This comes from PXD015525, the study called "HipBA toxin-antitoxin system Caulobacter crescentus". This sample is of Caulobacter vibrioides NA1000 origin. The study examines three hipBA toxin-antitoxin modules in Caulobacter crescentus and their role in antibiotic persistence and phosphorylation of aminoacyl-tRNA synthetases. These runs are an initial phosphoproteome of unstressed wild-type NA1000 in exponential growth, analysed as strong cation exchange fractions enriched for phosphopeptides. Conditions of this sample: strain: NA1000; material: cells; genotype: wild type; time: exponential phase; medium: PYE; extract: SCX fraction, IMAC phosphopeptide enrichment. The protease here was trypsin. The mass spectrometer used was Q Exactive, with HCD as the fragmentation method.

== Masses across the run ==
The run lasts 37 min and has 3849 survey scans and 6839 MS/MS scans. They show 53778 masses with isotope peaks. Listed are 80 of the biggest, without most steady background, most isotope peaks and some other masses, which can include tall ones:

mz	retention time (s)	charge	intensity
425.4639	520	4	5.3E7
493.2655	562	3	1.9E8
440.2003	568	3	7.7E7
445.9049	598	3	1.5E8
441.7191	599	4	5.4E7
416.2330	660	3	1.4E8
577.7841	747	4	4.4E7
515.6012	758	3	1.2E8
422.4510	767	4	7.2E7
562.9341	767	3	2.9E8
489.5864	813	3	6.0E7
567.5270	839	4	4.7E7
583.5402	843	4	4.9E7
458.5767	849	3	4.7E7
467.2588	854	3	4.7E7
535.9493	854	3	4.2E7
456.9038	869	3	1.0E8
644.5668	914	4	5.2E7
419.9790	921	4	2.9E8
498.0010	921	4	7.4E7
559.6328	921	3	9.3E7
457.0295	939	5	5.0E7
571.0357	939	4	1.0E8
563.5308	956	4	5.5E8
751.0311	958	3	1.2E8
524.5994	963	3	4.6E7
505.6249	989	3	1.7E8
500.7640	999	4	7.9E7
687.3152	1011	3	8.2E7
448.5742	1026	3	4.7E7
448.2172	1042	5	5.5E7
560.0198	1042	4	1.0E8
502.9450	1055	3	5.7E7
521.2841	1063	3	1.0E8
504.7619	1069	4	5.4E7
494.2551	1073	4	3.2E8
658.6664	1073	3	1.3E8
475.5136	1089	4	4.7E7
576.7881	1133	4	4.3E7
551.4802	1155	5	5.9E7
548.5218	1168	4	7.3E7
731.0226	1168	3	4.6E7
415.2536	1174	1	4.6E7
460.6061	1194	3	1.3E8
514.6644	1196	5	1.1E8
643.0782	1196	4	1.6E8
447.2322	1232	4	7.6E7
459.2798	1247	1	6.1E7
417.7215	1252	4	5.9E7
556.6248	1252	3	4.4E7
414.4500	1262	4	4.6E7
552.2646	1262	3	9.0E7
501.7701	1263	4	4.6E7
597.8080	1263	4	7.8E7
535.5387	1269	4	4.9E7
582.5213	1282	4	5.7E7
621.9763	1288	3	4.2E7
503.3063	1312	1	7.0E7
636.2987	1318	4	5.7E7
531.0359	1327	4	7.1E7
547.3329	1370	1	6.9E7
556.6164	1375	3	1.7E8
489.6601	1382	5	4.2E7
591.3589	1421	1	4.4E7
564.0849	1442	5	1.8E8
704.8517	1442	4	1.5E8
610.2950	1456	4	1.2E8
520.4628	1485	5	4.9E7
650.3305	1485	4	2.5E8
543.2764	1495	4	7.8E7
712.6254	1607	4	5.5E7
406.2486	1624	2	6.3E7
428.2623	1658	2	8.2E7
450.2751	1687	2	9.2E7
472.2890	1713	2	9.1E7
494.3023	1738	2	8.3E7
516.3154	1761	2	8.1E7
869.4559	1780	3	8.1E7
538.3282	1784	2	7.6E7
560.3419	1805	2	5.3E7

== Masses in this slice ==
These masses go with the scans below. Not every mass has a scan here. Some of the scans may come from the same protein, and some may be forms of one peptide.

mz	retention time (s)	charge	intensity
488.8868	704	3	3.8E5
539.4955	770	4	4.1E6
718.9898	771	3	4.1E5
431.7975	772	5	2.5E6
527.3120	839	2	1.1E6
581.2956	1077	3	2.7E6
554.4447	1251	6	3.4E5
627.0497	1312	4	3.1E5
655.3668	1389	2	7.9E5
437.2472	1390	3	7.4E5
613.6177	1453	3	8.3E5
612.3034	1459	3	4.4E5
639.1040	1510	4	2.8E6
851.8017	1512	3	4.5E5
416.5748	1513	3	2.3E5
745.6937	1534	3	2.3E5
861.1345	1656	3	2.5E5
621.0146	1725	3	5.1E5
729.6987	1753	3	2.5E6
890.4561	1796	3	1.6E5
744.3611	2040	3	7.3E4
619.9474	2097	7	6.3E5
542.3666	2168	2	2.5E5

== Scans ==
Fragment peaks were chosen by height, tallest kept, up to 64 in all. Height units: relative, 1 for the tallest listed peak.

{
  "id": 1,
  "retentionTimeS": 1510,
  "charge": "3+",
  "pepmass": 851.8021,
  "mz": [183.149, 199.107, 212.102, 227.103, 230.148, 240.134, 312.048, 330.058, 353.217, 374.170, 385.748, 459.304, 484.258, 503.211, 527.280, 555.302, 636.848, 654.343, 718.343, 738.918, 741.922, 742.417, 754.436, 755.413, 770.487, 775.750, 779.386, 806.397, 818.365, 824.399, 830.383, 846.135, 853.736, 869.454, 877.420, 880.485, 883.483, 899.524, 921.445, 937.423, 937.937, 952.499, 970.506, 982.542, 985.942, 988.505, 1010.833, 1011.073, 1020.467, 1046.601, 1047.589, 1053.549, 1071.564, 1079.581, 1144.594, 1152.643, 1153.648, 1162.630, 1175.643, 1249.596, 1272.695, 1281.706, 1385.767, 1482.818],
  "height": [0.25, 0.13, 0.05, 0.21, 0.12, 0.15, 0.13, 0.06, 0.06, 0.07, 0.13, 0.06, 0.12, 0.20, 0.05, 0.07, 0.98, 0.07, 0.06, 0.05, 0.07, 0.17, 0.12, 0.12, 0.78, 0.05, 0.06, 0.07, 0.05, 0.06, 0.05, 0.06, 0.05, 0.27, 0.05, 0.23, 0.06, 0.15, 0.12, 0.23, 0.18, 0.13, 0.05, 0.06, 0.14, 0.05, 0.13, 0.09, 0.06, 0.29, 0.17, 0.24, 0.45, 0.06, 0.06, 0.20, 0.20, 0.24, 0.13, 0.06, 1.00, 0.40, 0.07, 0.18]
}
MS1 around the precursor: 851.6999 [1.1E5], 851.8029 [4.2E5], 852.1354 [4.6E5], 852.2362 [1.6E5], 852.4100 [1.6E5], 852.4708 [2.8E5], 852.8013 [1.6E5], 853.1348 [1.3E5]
Likeliest peptide: KTPAALTAESTPLPEFEPLTGVRK, probability 0.99
From: 2-oxoacid ferredoxin oxidoreductase Vor (vor, A0A0H3CCR2)
Peak labels: {"199.11": "int. TP", "227.10": "int. PE", "230.15": "b2", "240.13": "int. PAA", "353.22": "int. PAAL", "374.17": "int. PEF", "385.75": "y7++", "459.30": "y4", "503.21": "int. PEFE", "527.28": "b11-H2O++", "636.85": "y11++", "741.92": "y13++", "754.44": "b8", "770.49": "y7", "846.14": "parent-NH3+++", "883.48": "b9", "899.52": "y8", "952.50": "b10-H2O", "970.51": "b10", "988.51": "b19-H2O++", "1046.60": "y9", "1053.55": "b11-H2O", "1071.56": "b11", "1162.63": "y22++", "1175.64": "y10", "1272.70": "y11", "1281.71": "b13", "1385.77": "y12", "1482.82": "y13"}

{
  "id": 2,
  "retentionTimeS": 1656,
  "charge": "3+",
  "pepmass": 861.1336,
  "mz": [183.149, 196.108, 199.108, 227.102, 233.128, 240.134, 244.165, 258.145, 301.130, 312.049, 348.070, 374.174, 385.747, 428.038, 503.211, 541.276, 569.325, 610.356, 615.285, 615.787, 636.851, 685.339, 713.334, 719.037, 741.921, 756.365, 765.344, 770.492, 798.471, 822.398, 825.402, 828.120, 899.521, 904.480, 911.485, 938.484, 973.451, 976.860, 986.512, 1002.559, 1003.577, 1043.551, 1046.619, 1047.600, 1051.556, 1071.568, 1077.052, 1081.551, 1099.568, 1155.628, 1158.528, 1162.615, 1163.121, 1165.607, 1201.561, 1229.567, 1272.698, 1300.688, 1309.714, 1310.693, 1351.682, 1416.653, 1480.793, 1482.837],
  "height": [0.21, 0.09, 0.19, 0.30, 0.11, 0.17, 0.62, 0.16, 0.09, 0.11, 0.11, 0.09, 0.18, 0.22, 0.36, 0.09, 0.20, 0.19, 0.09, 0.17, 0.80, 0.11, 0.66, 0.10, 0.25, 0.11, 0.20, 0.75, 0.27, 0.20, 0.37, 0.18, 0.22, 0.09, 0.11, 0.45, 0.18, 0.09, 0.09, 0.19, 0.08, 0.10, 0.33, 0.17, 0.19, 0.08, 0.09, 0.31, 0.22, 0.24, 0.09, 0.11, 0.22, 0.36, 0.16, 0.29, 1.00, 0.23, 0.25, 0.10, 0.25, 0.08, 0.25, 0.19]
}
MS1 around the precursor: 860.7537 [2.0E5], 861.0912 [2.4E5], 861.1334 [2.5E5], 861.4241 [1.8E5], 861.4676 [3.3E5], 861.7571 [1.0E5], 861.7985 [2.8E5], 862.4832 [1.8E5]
Likeliest peptide: (fo)-KTPAALTAESTPLPEFEPLTGVRK, probability 0.25; or KT(fo)PAALTAESTPLPEFEPLTGVRK, probability 0.15
From: 2-oxoacid ferredoxin oxidoreductase Vor (vor, A0A0H3CCR2), if the peptide is right
Peak labels, taking the likeliest candidate: {"240.13": "b2-H2O", "258.15": "b2", "374.17": "int. PEF", "385.75": "y7++", "503.21": "int. PEFE", "541.28": "b11-H2O++", "610.36": "b6", "636.85": "y11++", "741.92": "y13++", "770.49": "y7", "899.52": "y8", "911.49": "b9", "986.51": "y18++", "1046.62": "y9", "1071.57": "a11", "1081.55": "b11-H2O", "1099.57": "b11", "1162.62": "y22++", "1163.12": "y22++ isotope", "1272.70": "y11", "1309.71": "b13", "1482.84": "y13"}

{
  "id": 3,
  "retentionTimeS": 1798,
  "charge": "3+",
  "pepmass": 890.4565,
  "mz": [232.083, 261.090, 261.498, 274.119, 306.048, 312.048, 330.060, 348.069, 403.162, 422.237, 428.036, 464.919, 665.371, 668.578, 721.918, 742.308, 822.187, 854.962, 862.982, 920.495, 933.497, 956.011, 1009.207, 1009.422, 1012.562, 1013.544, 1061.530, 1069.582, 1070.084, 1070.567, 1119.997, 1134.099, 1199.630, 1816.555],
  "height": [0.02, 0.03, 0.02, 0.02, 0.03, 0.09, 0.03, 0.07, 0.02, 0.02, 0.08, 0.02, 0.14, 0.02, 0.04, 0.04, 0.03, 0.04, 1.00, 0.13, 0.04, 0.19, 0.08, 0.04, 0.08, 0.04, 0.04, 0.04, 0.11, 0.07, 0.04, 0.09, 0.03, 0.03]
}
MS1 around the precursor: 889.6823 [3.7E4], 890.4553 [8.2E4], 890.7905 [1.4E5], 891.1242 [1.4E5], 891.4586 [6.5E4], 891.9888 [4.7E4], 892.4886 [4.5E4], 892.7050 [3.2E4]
Likeliest peptide: AAMEENLADPGQLPGPALWTLYRR, probability 0.90
From: NADH-dependent flavin oxidoreductase (CCNA_03179, A0A0H3CAY7)
Peak labels: {"261.09": "int. ME", "274.12": "b3", "403.16": "b4", "665.37": "y11++", "721.92": "y12++", "742.31": "b7-NH3", "862.98": "y15++", "920.50": "y16++", "956.01": "y17++", "1012.56": "y18++", "1069.58": "y19++", "1134.10": "y20++"}

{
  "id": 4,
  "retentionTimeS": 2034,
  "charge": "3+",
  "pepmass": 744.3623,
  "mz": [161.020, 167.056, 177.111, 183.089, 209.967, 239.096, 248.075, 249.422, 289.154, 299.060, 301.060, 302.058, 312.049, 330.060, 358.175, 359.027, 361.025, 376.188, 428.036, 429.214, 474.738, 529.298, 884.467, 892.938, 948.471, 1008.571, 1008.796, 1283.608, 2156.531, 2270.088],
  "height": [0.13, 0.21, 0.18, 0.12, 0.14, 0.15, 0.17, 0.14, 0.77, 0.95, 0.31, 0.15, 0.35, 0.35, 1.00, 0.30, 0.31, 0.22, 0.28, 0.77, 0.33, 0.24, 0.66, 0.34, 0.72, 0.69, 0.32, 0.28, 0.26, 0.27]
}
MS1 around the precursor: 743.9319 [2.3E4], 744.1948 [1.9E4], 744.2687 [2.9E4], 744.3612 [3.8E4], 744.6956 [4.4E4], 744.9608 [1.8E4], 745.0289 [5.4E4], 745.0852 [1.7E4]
Likeliest peptide: (fo)-FLSALEGQSHANPPVWFM(ox)R, probability 0.35
From: Uroporphyrinogen decarboxylase (hemE, B8GW41), if the peptide is right
Peak labels: {"289.15": "b2", "358.18": "b3-H2O", "376.19": "b3", "429.21": "b4-H2O", "474.74": "y7++", "892.94": "y15++", "948.47": "y7", "1283.61": "b12"}

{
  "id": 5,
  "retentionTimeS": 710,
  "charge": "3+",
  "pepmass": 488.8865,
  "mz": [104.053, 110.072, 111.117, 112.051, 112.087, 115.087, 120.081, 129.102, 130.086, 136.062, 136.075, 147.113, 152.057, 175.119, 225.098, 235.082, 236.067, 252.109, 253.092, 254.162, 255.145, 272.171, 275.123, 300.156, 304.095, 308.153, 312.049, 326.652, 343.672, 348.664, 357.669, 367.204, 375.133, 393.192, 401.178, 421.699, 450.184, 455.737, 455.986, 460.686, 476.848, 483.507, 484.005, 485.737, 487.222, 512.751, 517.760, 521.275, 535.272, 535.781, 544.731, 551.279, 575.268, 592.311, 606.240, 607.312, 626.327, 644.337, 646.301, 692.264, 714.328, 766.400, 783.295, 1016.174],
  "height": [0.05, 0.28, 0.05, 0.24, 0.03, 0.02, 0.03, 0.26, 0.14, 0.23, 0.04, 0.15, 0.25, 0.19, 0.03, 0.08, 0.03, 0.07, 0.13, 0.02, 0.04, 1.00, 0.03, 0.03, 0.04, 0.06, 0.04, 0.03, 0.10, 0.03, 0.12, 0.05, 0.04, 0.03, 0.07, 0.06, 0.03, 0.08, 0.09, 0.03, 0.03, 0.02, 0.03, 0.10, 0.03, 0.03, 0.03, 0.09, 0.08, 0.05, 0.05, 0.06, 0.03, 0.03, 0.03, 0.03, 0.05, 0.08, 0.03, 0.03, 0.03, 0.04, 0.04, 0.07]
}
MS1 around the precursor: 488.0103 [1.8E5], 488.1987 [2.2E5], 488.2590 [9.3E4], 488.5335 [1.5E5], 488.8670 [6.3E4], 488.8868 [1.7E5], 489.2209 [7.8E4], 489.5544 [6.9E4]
Likeliest peptide: none found

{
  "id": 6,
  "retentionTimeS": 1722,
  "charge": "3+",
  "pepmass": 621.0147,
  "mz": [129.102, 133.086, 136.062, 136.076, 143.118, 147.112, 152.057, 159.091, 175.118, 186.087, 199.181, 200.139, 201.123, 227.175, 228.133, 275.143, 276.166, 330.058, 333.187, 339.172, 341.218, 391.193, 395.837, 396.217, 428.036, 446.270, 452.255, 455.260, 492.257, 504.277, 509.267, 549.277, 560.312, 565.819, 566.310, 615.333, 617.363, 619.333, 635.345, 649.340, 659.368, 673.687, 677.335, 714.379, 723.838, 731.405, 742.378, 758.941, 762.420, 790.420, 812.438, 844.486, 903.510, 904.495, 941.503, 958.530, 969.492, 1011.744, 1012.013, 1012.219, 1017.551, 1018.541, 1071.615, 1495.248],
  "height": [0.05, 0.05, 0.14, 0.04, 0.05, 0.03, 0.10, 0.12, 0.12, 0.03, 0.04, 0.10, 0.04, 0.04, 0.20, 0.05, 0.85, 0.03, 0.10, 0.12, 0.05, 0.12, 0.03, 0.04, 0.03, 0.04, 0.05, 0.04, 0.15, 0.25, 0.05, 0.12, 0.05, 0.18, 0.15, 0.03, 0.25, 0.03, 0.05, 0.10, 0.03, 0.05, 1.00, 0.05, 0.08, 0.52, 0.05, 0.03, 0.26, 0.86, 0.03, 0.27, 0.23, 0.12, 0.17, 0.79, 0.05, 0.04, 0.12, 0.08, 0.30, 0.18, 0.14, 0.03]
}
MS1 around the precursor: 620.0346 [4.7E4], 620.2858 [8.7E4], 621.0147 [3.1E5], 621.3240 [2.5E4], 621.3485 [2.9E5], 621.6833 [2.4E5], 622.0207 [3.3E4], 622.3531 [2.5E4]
Likeliest peptide: RATYGQLLNLNLLDTR, probability 0.99
From: Alkaline phosphatase (CCNA_01636, A0A0H3C7W8)
Peak labels: {"136.08": "Imm-Y", "175.12": "y1", "186.09": "int. GQ", "199.18": "int. LL-CO", "200.14": "int. LN-CO", "227.18": "int. LL", "228.13": "int. LN", "275.14": "b5++", "276.17": "y2", "339.17": "b6++", "341.22": "int. LLN", "391.19": "y3", "452.26": "b8++", "455.26": "int. LNLN", "492.26": "b4", "504.28": "y4", "549.28": "b5", "565.82": "b10++", "615.33": "parent-NH3+++", "617.36": "y5", "649.34": "a6", "677.34": "b6", "714.38": "y6-NH3", "731.41": "y6", "762.42": "a7", "790.42": "b7", "844.49": "y7", "903.51": "b8", "941.50": "y8-NH3", "958.53": "y8", "1017.55": "b9", "1071.62": "y9"}

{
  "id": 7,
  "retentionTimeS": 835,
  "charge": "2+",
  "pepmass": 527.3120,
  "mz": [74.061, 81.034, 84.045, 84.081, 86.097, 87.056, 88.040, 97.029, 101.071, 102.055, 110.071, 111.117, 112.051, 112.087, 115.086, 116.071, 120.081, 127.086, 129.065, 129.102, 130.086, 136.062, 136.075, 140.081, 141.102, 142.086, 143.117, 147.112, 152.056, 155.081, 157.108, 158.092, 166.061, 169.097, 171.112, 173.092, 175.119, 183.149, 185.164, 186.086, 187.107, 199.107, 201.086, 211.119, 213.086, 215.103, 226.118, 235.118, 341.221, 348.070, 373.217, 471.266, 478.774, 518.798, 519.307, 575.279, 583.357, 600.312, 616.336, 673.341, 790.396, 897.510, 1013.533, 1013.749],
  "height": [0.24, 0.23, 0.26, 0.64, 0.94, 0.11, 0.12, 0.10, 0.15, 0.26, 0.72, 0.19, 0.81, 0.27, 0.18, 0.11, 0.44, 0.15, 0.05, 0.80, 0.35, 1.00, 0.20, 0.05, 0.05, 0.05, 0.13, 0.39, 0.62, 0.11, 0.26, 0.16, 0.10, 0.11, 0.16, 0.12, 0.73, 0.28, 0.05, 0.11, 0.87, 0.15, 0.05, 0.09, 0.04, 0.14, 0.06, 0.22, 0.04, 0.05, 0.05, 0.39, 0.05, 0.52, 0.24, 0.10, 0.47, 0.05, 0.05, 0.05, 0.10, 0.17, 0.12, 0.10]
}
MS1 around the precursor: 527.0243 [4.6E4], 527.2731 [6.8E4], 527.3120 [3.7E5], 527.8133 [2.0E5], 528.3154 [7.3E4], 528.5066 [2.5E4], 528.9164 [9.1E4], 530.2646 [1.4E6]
Likeliest peptide: RALIEPQAR, probability 0.99
From: 2-oxoacid ferredoxin oxidoreductase Vor (vor, A0A0H3CCR2)
Peak labels: {"84.05": "Imm-E-H2O", "86.10": "Imm-L/I", "101.07": "Imm-Q", "102.06": "Imm-E", "112.09": "Imm-R-NH3", "157.11": "y1-H2O", "158.09": "y1-NH3", "175.12": "y1", "211.12": "b2-NH3", "471.27": "y4", "518.80": "parent-NH3++", "583.36": "b5", "600.31": "y5", "897.51": "y8"}

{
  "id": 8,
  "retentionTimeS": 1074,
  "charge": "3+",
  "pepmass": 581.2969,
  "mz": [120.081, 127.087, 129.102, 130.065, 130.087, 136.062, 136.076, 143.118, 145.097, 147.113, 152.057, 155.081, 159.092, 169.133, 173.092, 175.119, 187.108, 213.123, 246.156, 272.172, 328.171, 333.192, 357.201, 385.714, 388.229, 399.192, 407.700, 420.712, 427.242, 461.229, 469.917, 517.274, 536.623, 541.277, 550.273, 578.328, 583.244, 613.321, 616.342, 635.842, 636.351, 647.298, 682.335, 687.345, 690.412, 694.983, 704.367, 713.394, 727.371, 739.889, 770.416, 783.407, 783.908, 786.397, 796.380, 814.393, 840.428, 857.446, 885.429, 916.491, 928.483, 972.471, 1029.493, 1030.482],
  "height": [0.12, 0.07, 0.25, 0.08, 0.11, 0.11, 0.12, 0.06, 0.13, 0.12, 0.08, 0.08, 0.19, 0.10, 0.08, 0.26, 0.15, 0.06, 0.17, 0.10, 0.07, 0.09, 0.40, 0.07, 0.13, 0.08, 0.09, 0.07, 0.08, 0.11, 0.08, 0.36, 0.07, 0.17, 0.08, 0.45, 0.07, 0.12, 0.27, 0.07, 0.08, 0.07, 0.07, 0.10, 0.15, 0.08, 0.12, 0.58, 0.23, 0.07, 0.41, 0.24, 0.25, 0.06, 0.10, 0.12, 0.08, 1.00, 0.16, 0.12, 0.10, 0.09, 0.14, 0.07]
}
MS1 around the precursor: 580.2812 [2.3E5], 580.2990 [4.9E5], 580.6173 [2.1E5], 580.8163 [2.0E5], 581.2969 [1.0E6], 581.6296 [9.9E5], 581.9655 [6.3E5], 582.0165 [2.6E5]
Likeliest peptide: GNRVWNSASGPVENVR, probability 0.99
From: Alkaline phosphatase (CCNA_01636, A0A0H3C7W8)
Peak labels: {"127.09": "int. GP-CO", "155.08": "int. GP", "159.09": "Imm-W", "175.12": "y1", "328.17": "b3", "357.20": "y6++", "385.71": "y7++", "388.23": "y3", "399.19": "b7-NH3++", "407.70": "b7++", "420.71": "y8-NH3++", "427.24": "b4", "517.27": "y4", "613.32": "b5", "616.34": "y5", "713.39": "y6", "727.37": "b6", "770.42": "y7", "786.40": "a7", "796.38": "b7-H2O", "814.39": "b7", "840.43": "y8-NH3", "857.45": "y8", "885.43": "b8", "928.48": "y9", "972.47": "b9", "1029.49": "b10"}

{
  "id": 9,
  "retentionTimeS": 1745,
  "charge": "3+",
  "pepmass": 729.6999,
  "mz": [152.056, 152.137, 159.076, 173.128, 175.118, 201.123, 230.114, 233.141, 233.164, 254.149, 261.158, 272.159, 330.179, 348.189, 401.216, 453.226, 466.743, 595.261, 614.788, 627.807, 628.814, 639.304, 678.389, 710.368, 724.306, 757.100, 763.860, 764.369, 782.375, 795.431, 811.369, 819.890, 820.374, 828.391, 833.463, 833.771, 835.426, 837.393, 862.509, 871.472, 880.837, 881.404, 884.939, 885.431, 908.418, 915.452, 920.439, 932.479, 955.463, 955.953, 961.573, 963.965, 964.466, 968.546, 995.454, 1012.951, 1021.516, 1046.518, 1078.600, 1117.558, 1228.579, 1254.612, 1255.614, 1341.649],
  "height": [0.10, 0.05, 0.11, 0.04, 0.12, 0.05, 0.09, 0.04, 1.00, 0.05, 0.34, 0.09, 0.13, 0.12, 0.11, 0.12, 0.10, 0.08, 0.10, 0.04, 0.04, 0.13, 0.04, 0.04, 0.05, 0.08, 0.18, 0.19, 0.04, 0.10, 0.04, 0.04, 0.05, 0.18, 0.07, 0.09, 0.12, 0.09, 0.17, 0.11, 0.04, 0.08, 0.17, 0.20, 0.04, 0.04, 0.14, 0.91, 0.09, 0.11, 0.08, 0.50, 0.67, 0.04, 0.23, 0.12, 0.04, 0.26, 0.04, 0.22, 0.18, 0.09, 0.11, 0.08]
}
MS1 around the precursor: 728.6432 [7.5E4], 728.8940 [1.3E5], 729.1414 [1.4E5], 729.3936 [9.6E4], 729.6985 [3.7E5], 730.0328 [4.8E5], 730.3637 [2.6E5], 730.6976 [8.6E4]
Likeliest peptide: FLSALEGQSHANPPVWFMR, probability 0.99
From: Uroporphyrinogen decarboxylase (hemE, B8GW41)
Peak labels: {"159.08": "int. SA", "173.13": "int. LS-CO", "175.12": "y1", "201.12": "int. LS", "233.16": "a2", "254.15": "int. LSA-H2O", "261.16": "b2", "272.16": "int. LSA", "330.18": "b3-H2O", "348.19": "b3", "401.22": "b4-H2O", "453.23": "y3", "466.74": "y7++", "627.81": "y10++", "639.30": "y4", "763.86": "y13++", "828.39": "y14++", "835.43": "y6", "884.94": "y15++", "915.45": "b9-H2O", "920.44": "y16++", "932.48": "y7", "955.46": "y17-NH3++", "963.97": "y17++", "964.47": "y17++ isotope", "1046.52": "y8", "1117.56": "y9", "1254.61": "y10", "1255.61": "b12", "1341.65": "y11"}

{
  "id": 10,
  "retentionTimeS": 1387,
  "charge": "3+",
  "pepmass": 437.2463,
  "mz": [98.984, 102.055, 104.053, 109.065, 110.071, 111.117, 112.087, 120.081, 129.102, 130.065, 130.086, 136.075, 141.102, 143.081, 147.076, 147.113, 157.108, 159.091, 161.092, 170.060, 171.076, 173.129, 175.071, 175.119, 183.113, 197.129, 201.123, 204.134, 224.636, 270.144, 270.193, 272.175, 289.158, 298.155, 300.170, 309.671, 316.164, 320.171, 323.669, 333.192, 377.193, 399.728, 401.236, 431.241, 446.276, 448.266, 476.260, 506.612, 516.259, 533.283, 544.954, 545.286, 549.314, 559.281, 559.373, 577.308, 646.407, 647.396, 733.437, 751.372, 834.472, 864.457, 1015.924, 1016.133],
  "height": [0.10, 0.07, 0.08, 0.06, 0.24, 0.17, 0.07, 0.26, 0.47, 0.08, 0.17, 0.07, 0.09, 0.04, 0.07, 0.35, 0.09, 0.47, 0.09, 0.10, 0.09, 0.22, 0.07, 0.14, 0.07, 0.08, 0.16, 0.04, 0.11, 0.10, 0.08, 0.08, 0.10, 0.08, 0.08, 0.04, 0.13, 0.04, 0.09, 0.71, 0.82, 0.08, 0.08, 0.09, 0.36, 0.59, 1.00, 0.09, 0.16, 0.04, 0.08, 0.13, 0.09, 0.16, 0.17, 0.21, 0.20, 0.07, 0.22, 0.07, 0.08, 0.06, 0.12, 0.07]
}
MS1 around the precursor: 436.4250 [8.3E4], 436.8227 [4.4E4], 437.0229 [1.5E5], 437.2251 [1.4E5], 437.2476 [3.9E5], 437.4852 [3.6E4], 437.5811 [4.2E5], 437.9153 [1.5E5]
Likeliest peptide: RYGVTSSLIWK, probability 0.99
From: TonB-dependent receptor (CCNA_00210, A0A0H3C4Q2)
Peak labels: {"112.09": "Imm-R-NH3", "129.10": "y1-H2O", "130.09": "y1-NH3", "136.08": "Imm-Y", "147.08": "int. SS-CO", "147.11": "y1", "159.09": "Imm-W", "173.13": "int. VT-CO", "175.07": "int. SS", "183.11": "int. VT-H2O", "201.12": "int. VT", "272.18": "int. IW-CO", "289.16": "b5++", "300.17": "int. IW", "316.16": "y2-NH3", "320.17": "b2", "323.67": "b6-H2O++", "333.19": "y2", "377.19": "b3", "401.24": "int. SSLI", "431.24": "parent-H2O+++", "446.28": "y3", "448.27": "a4", "476.26": "b4", "549.31": "a5", "577.31": "b5", "751.37": "b7", "834.47": "y7", "864.46": "b8"}

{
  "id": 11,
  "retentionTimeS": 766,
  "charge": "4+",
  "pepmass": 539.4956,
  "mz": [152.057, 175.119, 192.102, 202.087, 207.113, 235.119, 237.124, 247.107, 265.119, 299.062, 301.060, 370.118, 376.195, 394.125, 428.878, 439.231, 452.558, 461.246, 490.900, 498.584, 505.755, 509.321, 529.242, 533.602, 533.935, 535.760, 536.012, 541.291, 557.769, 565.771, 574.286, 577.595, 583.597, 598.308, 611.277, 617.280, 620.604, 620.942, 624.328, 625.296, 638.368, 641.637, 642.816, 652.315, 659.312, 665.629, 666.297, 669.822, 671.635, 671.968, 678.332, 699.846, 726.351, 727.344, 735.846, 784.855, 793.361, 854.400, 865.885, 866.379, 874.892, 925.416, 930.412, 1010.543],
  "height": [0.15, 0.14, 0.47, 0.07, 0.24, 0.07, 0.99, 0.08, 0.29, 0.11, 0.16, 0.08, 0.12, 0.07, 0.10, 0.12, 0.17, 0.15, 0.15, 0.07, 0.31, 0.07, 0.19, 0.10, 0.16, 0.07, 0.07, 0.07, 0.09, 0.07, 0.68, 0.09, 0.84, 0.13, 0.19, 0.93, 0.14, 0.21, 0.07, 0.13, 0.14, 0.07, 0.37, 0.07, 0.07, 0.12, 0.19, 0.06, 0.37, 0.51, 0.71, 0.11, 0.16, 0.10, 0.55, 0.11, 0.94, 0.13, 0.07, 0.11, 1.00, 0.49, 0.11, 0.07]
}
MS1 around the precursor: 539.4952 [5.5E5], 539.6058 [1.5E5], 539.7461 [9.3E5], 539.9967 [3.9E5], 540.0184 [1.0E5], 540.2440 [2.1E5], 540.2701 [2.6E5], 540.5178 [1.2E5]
Likeliest peptide: AAYTYDDAHHRQTGEYTR, probability 0.99
From: TonB-dependent receptor (CCNA_00210, A0A0H3C4Q2)
Peak labels: {"175.12": "y1", "237.12": "int. YT-CO", "247.11": "int. YT-H2O", "265.12": "int. YT", "394.13": "int. YDD", "428.88": "y10+++", "439.23": "y3", "452.56": "y11+++", "490.90": "y12+++", "505.76": "y8++", "529.24": "y13+++", "565.77": "y9-NH3++", "574.29": "y9++", "583.60": "y14+++", "617.28": "y15+++", "625.30": "y5", "642.82": "y10++", "669.82": "y11-NH3++", "671.64": "y16+++", "671.97": "y16+++ isotope", "678.33": "y11++", "735.85": "y12++", "793.36": "y13++", "854.40": "y7", "865.89": "y14-H2O++", "866.38": "y14-NH3++", "874.89": "y14++", "925.42": "y15++"}

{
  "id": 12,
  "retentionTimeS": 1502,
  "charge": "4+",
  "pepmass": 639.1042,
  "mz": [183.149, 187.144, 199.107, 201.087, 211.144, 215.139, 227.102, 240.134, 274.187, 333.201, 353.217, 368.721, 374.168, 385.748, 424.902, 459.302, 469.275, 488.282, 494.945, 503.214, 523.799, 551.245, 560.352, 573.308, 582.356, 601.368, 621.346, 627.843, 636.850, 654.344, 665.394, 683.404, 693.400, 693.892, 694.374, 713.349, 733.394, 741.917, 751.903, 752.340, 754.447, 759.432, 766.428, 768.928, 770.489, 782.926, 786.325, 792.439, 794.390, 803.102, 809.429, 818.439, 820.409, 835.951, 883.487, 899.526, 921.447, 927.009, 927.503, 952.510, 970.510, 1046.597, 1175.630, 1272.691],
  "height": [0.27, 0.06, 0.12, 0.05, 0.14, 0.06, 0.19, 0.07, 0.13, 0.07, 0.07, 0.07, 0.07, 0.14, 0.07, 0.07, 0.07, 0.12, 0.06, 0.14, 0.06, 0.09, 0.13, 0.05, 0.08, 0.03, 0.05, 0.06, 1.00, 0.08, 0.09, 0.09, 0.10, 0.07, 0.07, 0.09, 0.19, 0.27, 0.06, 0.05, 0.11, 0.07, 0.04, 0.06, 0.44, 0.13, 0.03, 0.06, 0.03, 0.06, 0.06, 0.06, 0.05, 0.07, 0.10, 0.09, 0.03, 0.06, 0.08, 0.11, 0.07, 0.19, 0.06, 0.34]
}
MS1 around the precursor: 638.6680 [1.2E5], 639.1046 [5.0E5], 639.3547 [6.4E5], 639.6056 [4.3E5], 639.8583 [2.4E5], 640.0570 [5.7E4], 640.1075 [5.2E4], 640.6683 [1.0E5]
The same neutral mass as scan 1, at another charge and at about the same time. Recurring here: scan 1's y7, y7++, y8, y9, y10, y11, y11++ and y13++.
Likeliest peptide: KTPAALTAESTPLPEFEPLTGVRK, probability 0.99
From: 2-oxoacid ferredoxin oxidoreductase Vor (vor, A0A0H3CCR2)
Peak labels: {"183.15": "int. PL-CO", "187.14": "int. LT-CO", "199.11": "int. TP", "201.09": "int. AE", "211.14": "int. PL", "215.14": "int. LT", "227.10": "int. PE", "240.13": "int. PAA", "333.20": "b7-H2O++", "353.22": "int. PAAL", "368.72": "b8-H2O++", "374.17": "int. PEF", "385.75": "y7++", "424.90": "y11+++", "459.30": "y4", "469.28": "b5", "494.95": "y13+++", "503.21": "int. PEFE", "523.80": "y9++", "560.35": "y5", "582.36": "b6", "627.84": "y11-H2O++", "636.85": "y11++", "665.39": "b7-H2O", "683.40": "b7", "693.40": "y12++", "713.35": "int. PLPEFE", "733.39": "y13-NH3++", "741.92": "y13++", "754.45": "b8", "770.49": "y7", "792.44": "y14++", "803.10": "b23+++", "835.95": "y15++", "883.49": "b9", "899.53": "y8", "952.51": "b10-H2O", "970.51": "b10", "1046.60": "y9", "1175.63": "y10", "1272.69": "y11"}

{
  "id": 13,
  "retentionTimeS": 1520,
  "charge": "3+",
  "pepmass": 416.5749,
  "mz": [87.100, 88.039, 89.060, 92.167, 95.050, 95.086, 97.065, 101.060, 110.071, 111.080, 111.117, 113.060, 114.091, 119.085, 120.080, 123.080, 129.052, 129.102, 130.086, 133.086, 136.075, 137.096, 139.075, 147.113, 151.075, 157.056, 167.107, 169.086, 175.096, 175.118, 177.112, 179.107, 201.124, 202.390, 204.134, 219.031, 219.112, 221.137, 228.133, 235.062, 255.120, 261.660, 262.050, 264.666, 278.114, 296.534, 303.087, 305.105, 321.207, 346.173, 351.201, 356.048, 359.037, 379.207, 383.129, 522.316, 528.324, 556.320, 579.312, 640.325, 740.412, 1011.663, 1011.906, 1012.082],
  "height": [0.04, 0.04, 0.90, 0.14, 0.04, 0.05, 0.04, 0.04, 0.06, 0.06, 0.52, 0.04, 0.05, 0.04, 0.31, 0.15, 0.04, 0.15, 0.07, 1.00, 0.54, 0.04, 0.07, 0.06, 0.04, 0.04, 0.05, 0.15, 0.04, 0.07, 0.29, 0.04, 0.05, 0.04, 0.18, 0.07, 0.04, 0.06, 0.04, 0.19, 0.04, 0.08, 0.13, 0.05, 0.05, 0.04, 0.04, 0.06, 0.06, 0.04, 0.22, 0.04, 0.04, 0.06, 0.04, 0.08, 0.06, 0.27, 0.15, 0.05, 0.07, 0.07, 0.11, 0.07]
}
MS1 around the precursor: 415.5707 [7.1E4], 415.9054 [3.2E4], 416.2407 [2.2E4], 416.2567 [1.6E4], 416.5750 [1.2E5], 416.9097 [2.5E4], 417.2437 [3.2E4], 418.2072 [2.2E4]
Likeliest peptide: GLRGTALDIFGK, probability 0.90
From: 2-oxoacid ferredoxin oxidoreductase Vor (vor, A0A0H3CCR2)
Peak labels: {"88.04": "Imm-D", "120.08": "Imm-F", "129.10": "y1-H2O", "130.09": "y1-NH3", "147.11": "y1", "204.13": "y2", "351.20": "y3", "528.32": "a6", "556.32": "b6", "579.31": "y5"}

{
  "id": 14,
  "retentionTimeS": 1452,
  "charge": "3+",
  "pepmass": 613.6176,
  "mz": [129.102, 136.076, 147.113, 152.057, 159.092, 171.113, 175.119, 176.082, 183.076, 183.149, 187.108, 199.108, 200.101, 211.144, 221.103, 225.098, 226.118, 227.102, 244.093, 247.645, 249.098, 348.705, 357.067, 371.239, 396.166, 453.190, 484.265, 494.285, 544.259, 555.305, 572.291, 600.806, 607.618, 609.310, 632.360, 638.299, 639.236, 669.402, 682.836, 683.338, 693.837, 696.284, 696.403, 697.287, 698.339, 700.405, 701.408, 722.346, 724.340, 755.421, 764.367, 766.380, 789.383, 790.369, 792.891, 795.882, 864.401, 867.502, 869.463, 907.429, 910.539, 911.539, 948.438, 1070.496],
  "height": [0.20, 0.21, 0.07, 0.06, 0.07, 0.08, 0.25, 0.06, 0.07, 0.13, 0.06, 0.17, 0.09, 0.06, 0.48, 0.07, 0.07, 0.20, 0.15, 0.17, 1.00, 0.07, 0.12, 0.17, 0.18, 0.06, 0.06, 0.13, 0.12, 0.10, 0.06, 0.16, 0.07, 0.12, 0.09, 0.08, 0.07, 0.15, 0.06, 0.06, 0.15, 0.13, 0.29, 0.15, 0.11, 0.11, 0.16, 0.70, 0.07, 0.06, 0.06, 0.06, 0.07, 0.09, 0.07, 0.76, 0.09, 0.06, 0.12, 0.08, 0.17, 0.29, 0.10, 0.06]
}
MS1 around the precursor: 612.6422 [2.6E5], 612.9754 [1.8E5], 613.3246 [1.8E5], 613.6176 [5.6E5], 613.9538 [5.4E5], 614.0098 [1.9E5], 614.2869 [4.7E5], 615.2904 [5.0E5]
Likeliest peptide: (pyro)-QHFGGEIYSLDDYRR, probability 0.99
From: Alkaline phosphatase (CCNA_01636, A0A0H3C7W8)
Peak labels: {"136.08": "Imm-Y", "175.12": "y1", "221.10": "a2", "227.10": "b4++", "244.09": "int. GGE", "247.65": "y3++", "249.10": "b2", "396.17": "b3", "453.19": "b4", "494.29": "y3", "544.26": "y8++", "600.81": "y9++", "607.62": "parent-H2O+++", "609.31": "y4", "693.84": "y11++", "722.35": "y12++", "724.34": "y5", "795.88": "y13++", "864.40": "y14++", "907.43": "y7-NH3", "1070.50": "y8-NH3"}

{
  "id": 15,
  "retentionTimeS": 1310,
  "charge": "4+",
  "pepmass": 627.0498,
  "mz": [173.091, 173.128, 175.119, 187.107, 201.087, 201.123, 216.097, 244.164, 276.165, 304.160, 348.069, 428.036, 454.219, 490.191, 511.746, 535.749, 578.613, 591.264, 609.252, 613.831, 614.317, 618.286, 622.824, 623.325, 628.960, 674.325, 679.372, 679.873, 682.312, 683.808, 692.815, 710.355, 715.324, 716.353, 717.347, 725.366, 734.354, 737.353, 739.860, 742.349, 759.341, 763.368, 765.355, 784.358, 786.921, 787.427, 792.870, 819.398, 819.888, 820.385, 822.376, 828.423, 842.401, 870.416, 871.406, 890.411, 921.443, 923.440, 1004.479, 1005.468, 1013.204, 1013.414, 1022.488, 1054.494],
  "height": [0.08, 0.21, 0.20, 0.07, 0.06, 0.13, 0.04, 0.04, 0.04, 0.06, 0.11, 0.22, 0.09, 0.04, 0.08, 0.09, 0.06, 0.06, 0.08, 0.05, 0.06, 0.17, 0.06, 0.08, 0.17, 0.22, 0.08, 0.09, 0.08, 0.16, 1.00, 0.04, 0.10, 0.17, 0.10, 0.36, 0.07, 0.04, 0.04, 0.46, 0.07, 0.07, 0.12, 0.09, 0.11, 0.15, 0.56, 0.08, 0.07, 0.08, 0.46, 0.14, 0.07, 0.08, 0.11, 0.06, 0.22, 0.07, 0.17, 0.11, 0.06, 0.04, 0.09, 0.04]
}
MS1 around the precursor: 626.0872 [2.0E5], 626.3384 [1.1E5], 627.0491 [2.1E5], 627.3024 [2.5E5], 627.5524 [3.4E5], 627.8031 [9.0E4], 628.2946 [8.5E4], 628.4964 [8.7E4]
Likeliest peptide: KPYNDFGVTVEGQYGEENFRR, probability 0.90
From: TonB-dependent receptor (CCNA_00210, A0A0H3C4Q2)
Peak labels: {"173.13": "int. VT-CO", "175.12": "y1", "201.12": "int. VT", "454.22": "y7++", "490.19": "int. PYND", "511.75": "b9++", "535.75": "y8++", "591.26": "y9-NH3++", "618.29": "b5", "683.81": "y11-H2O++", "692.82": "y11++", "742.35": "y12++", "765.36": "b6", "784.36": "y13-NH3++", "792.87": "y13++", "822.38": "b7", "842.40": "y14++", "890.41": "y7-NH3", "921.44": "b8", "1004.48": "b9-H2O", "1005.47": "b9-NH3", "1022.49": "b9"}

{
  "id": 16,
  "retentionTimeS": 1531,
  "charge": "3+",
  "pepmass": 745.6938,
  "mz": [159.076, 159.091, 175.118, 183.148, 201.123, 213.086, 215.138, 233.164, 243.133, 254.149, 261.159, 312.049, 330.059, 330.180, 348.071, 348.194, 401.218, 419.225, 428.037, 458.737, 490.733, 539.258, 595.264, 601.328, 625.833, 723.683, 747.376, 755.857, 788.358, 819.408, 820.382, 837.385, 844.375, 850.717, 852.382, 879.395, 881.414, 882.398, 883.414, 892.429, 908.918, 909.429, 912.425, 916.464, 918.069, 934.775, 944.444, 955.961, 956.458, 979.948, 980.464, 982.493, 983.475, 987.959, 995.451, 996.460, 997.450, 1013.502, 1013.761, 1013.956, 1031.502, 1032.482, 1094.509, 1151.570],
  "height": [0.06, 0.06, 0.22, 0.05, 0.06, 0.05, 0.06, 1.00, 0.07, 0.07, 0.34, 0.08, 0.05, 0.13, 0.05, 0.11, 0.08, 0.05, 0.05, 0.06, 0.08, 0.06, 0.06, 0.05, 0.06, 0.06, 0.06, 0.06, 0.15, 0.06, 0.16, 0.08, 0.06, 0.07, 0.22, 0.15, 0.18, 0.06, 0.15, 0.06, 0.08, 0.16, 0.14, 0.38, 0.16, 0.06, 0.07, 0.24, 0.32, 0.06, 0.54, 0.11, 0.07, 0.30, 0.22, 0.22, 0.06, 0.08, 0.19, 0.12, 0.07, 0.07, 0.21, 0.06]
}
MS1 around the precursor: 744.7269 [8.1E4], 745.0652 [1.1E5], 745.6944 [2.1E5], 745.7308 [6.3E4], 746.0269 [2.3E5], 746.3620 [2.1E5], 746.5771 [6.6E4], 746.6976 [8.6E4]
Likeliest peptide: FLSALEGQSHANPPVW(diox)FM(ox)R, probability 0.35
From: Uroporphyrinogen decarboxylase (hemE, B8GW41), if the peptide is right
Peak labels: {"159.08": "int. SA", "159.09": "Imm-W", "175.12": "y1", "201.12": "int. LS", "215.14": "int. LE-CO", "233.16": "a2", "243.13": "int. LE", "261.16": "b2", "330.18": "b3-H2O", "348.19": "b3", "401.22": "b4-H2O", "419.23": "b4", "458.74": "y7-CH4SO++", "490.73": "y7++", "819.41": "y6-CH4SO", "820.38": "y14-CH4SO++", "852.38": "y14++", "883.41": "y6", "908.92": "y15++", "916.46": "y7-CH4SO", "944.44": "y16++", "955.96": "y17-CH4SO++", "956.46": "y17-CH4SO++ isotope", "980.46": "y7", "987.96": "y17++", "1094.51": "y8"}

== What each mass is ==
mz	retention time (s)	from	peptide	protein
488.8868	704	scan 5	not assigned	-
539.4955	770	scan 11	AAYTYDDAHHRQTGEYTR	TonB-dependent receptor (A0A0H3C4Q2)
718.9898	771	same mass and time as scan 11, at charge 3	AAYTYDDAHHRQTGEYTR	TonB-dependent receptor (A0A0H3C4Q2)
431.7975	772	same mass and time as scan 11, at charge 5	AAYTYDDAHHRQTGEYTR	TonB-dependent receptor (A0A0H3C4Q2)
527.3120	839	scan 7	RALIEPQAR	vor
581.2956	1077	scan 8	GNRVWNSASGPVENVR	Alkaline phosphatase (A0A0H3C7W8)
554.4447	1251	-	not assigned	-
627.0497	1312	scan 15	KPYNDFGVTVEGQYGEENFRR	TonB-dependent receptor (A0A0H3C4Q2)
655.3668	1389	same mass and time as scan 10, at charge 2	RYGVTSSLIWK	TonB-dependent receptor (A0A0H3C4Q2)
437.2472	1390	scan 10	RYGVTSSLIWK	TonB-dependent receptor (A0A0H3C4Q2)
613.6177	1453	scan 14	(pyro)-QHFGGEIYSLDDYRR	Alkaline phosphatase (A0A0H3C7W8)
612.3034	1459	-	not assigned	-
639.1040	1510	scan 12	KTPAALTAESTPLPEFEPLTGVRK	vor
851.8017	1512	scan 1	KTPAALTAESTPLPEFEPLTGVRK	vor
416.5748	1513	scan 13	GLRGTALDIFGK	vor
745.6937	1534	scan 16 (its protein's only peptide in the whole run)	FLSALEGQSHANPPVW(diox)FM(ox)R (only a guess)	hemE, if the peptide is right (rests on one peptide)
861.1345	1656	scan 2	(fo)-KTPAALTAESTPLPEFEPLTGVRK (only a guess)	vor, if the peptide is right
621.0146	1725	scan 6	RATYGQLLNLNLLDTR	Alkaline phosphatase (A0A0H3C7W8)
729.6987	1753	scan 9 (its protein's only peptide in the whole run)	FLSALEGQSHANPPVWFMR	hemE (rests on one peptide)
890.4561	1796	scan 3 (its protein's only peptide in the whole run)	AAMEENLADPGQLPGPALWTLYRR	NADH-dependent flavin oxidoreductase (A0A0H3CAY7) (rests on one peptide)
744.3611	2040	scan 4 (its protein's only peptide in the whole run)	(fo)-FLSALEGQSHANPPVWFM(ox)R (only a guess)	hemE, if the peptide is right (rests on one peptide)
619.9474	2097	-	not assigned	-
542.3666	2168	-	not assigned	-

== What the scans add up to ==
- Scans 1, 7, 12 and 13: 3 peptides of 2-oxoacid ferredoxin oxidoreductase Vor (vor, A0A0H3CCR2). These scans cover residues 346-354, 698-721 and 1065-1076 of its 1146 residues. Scan 2 may belong here too.
- Scans 6, 8 and 14: 3 peptides of Alkaline phosphatase (CCNA_01636, A0A0H3C7W8). These scans cover residues 196-226 and 306-321 of its 528 residues.
- Scans 10, 11 and 15: 3 peptides of TonB-dependent receptor (CCNA_00210, A0A0H3C4Q2). These scans cover residues 169-189, 388-398 and 407-424 of its 803 residues.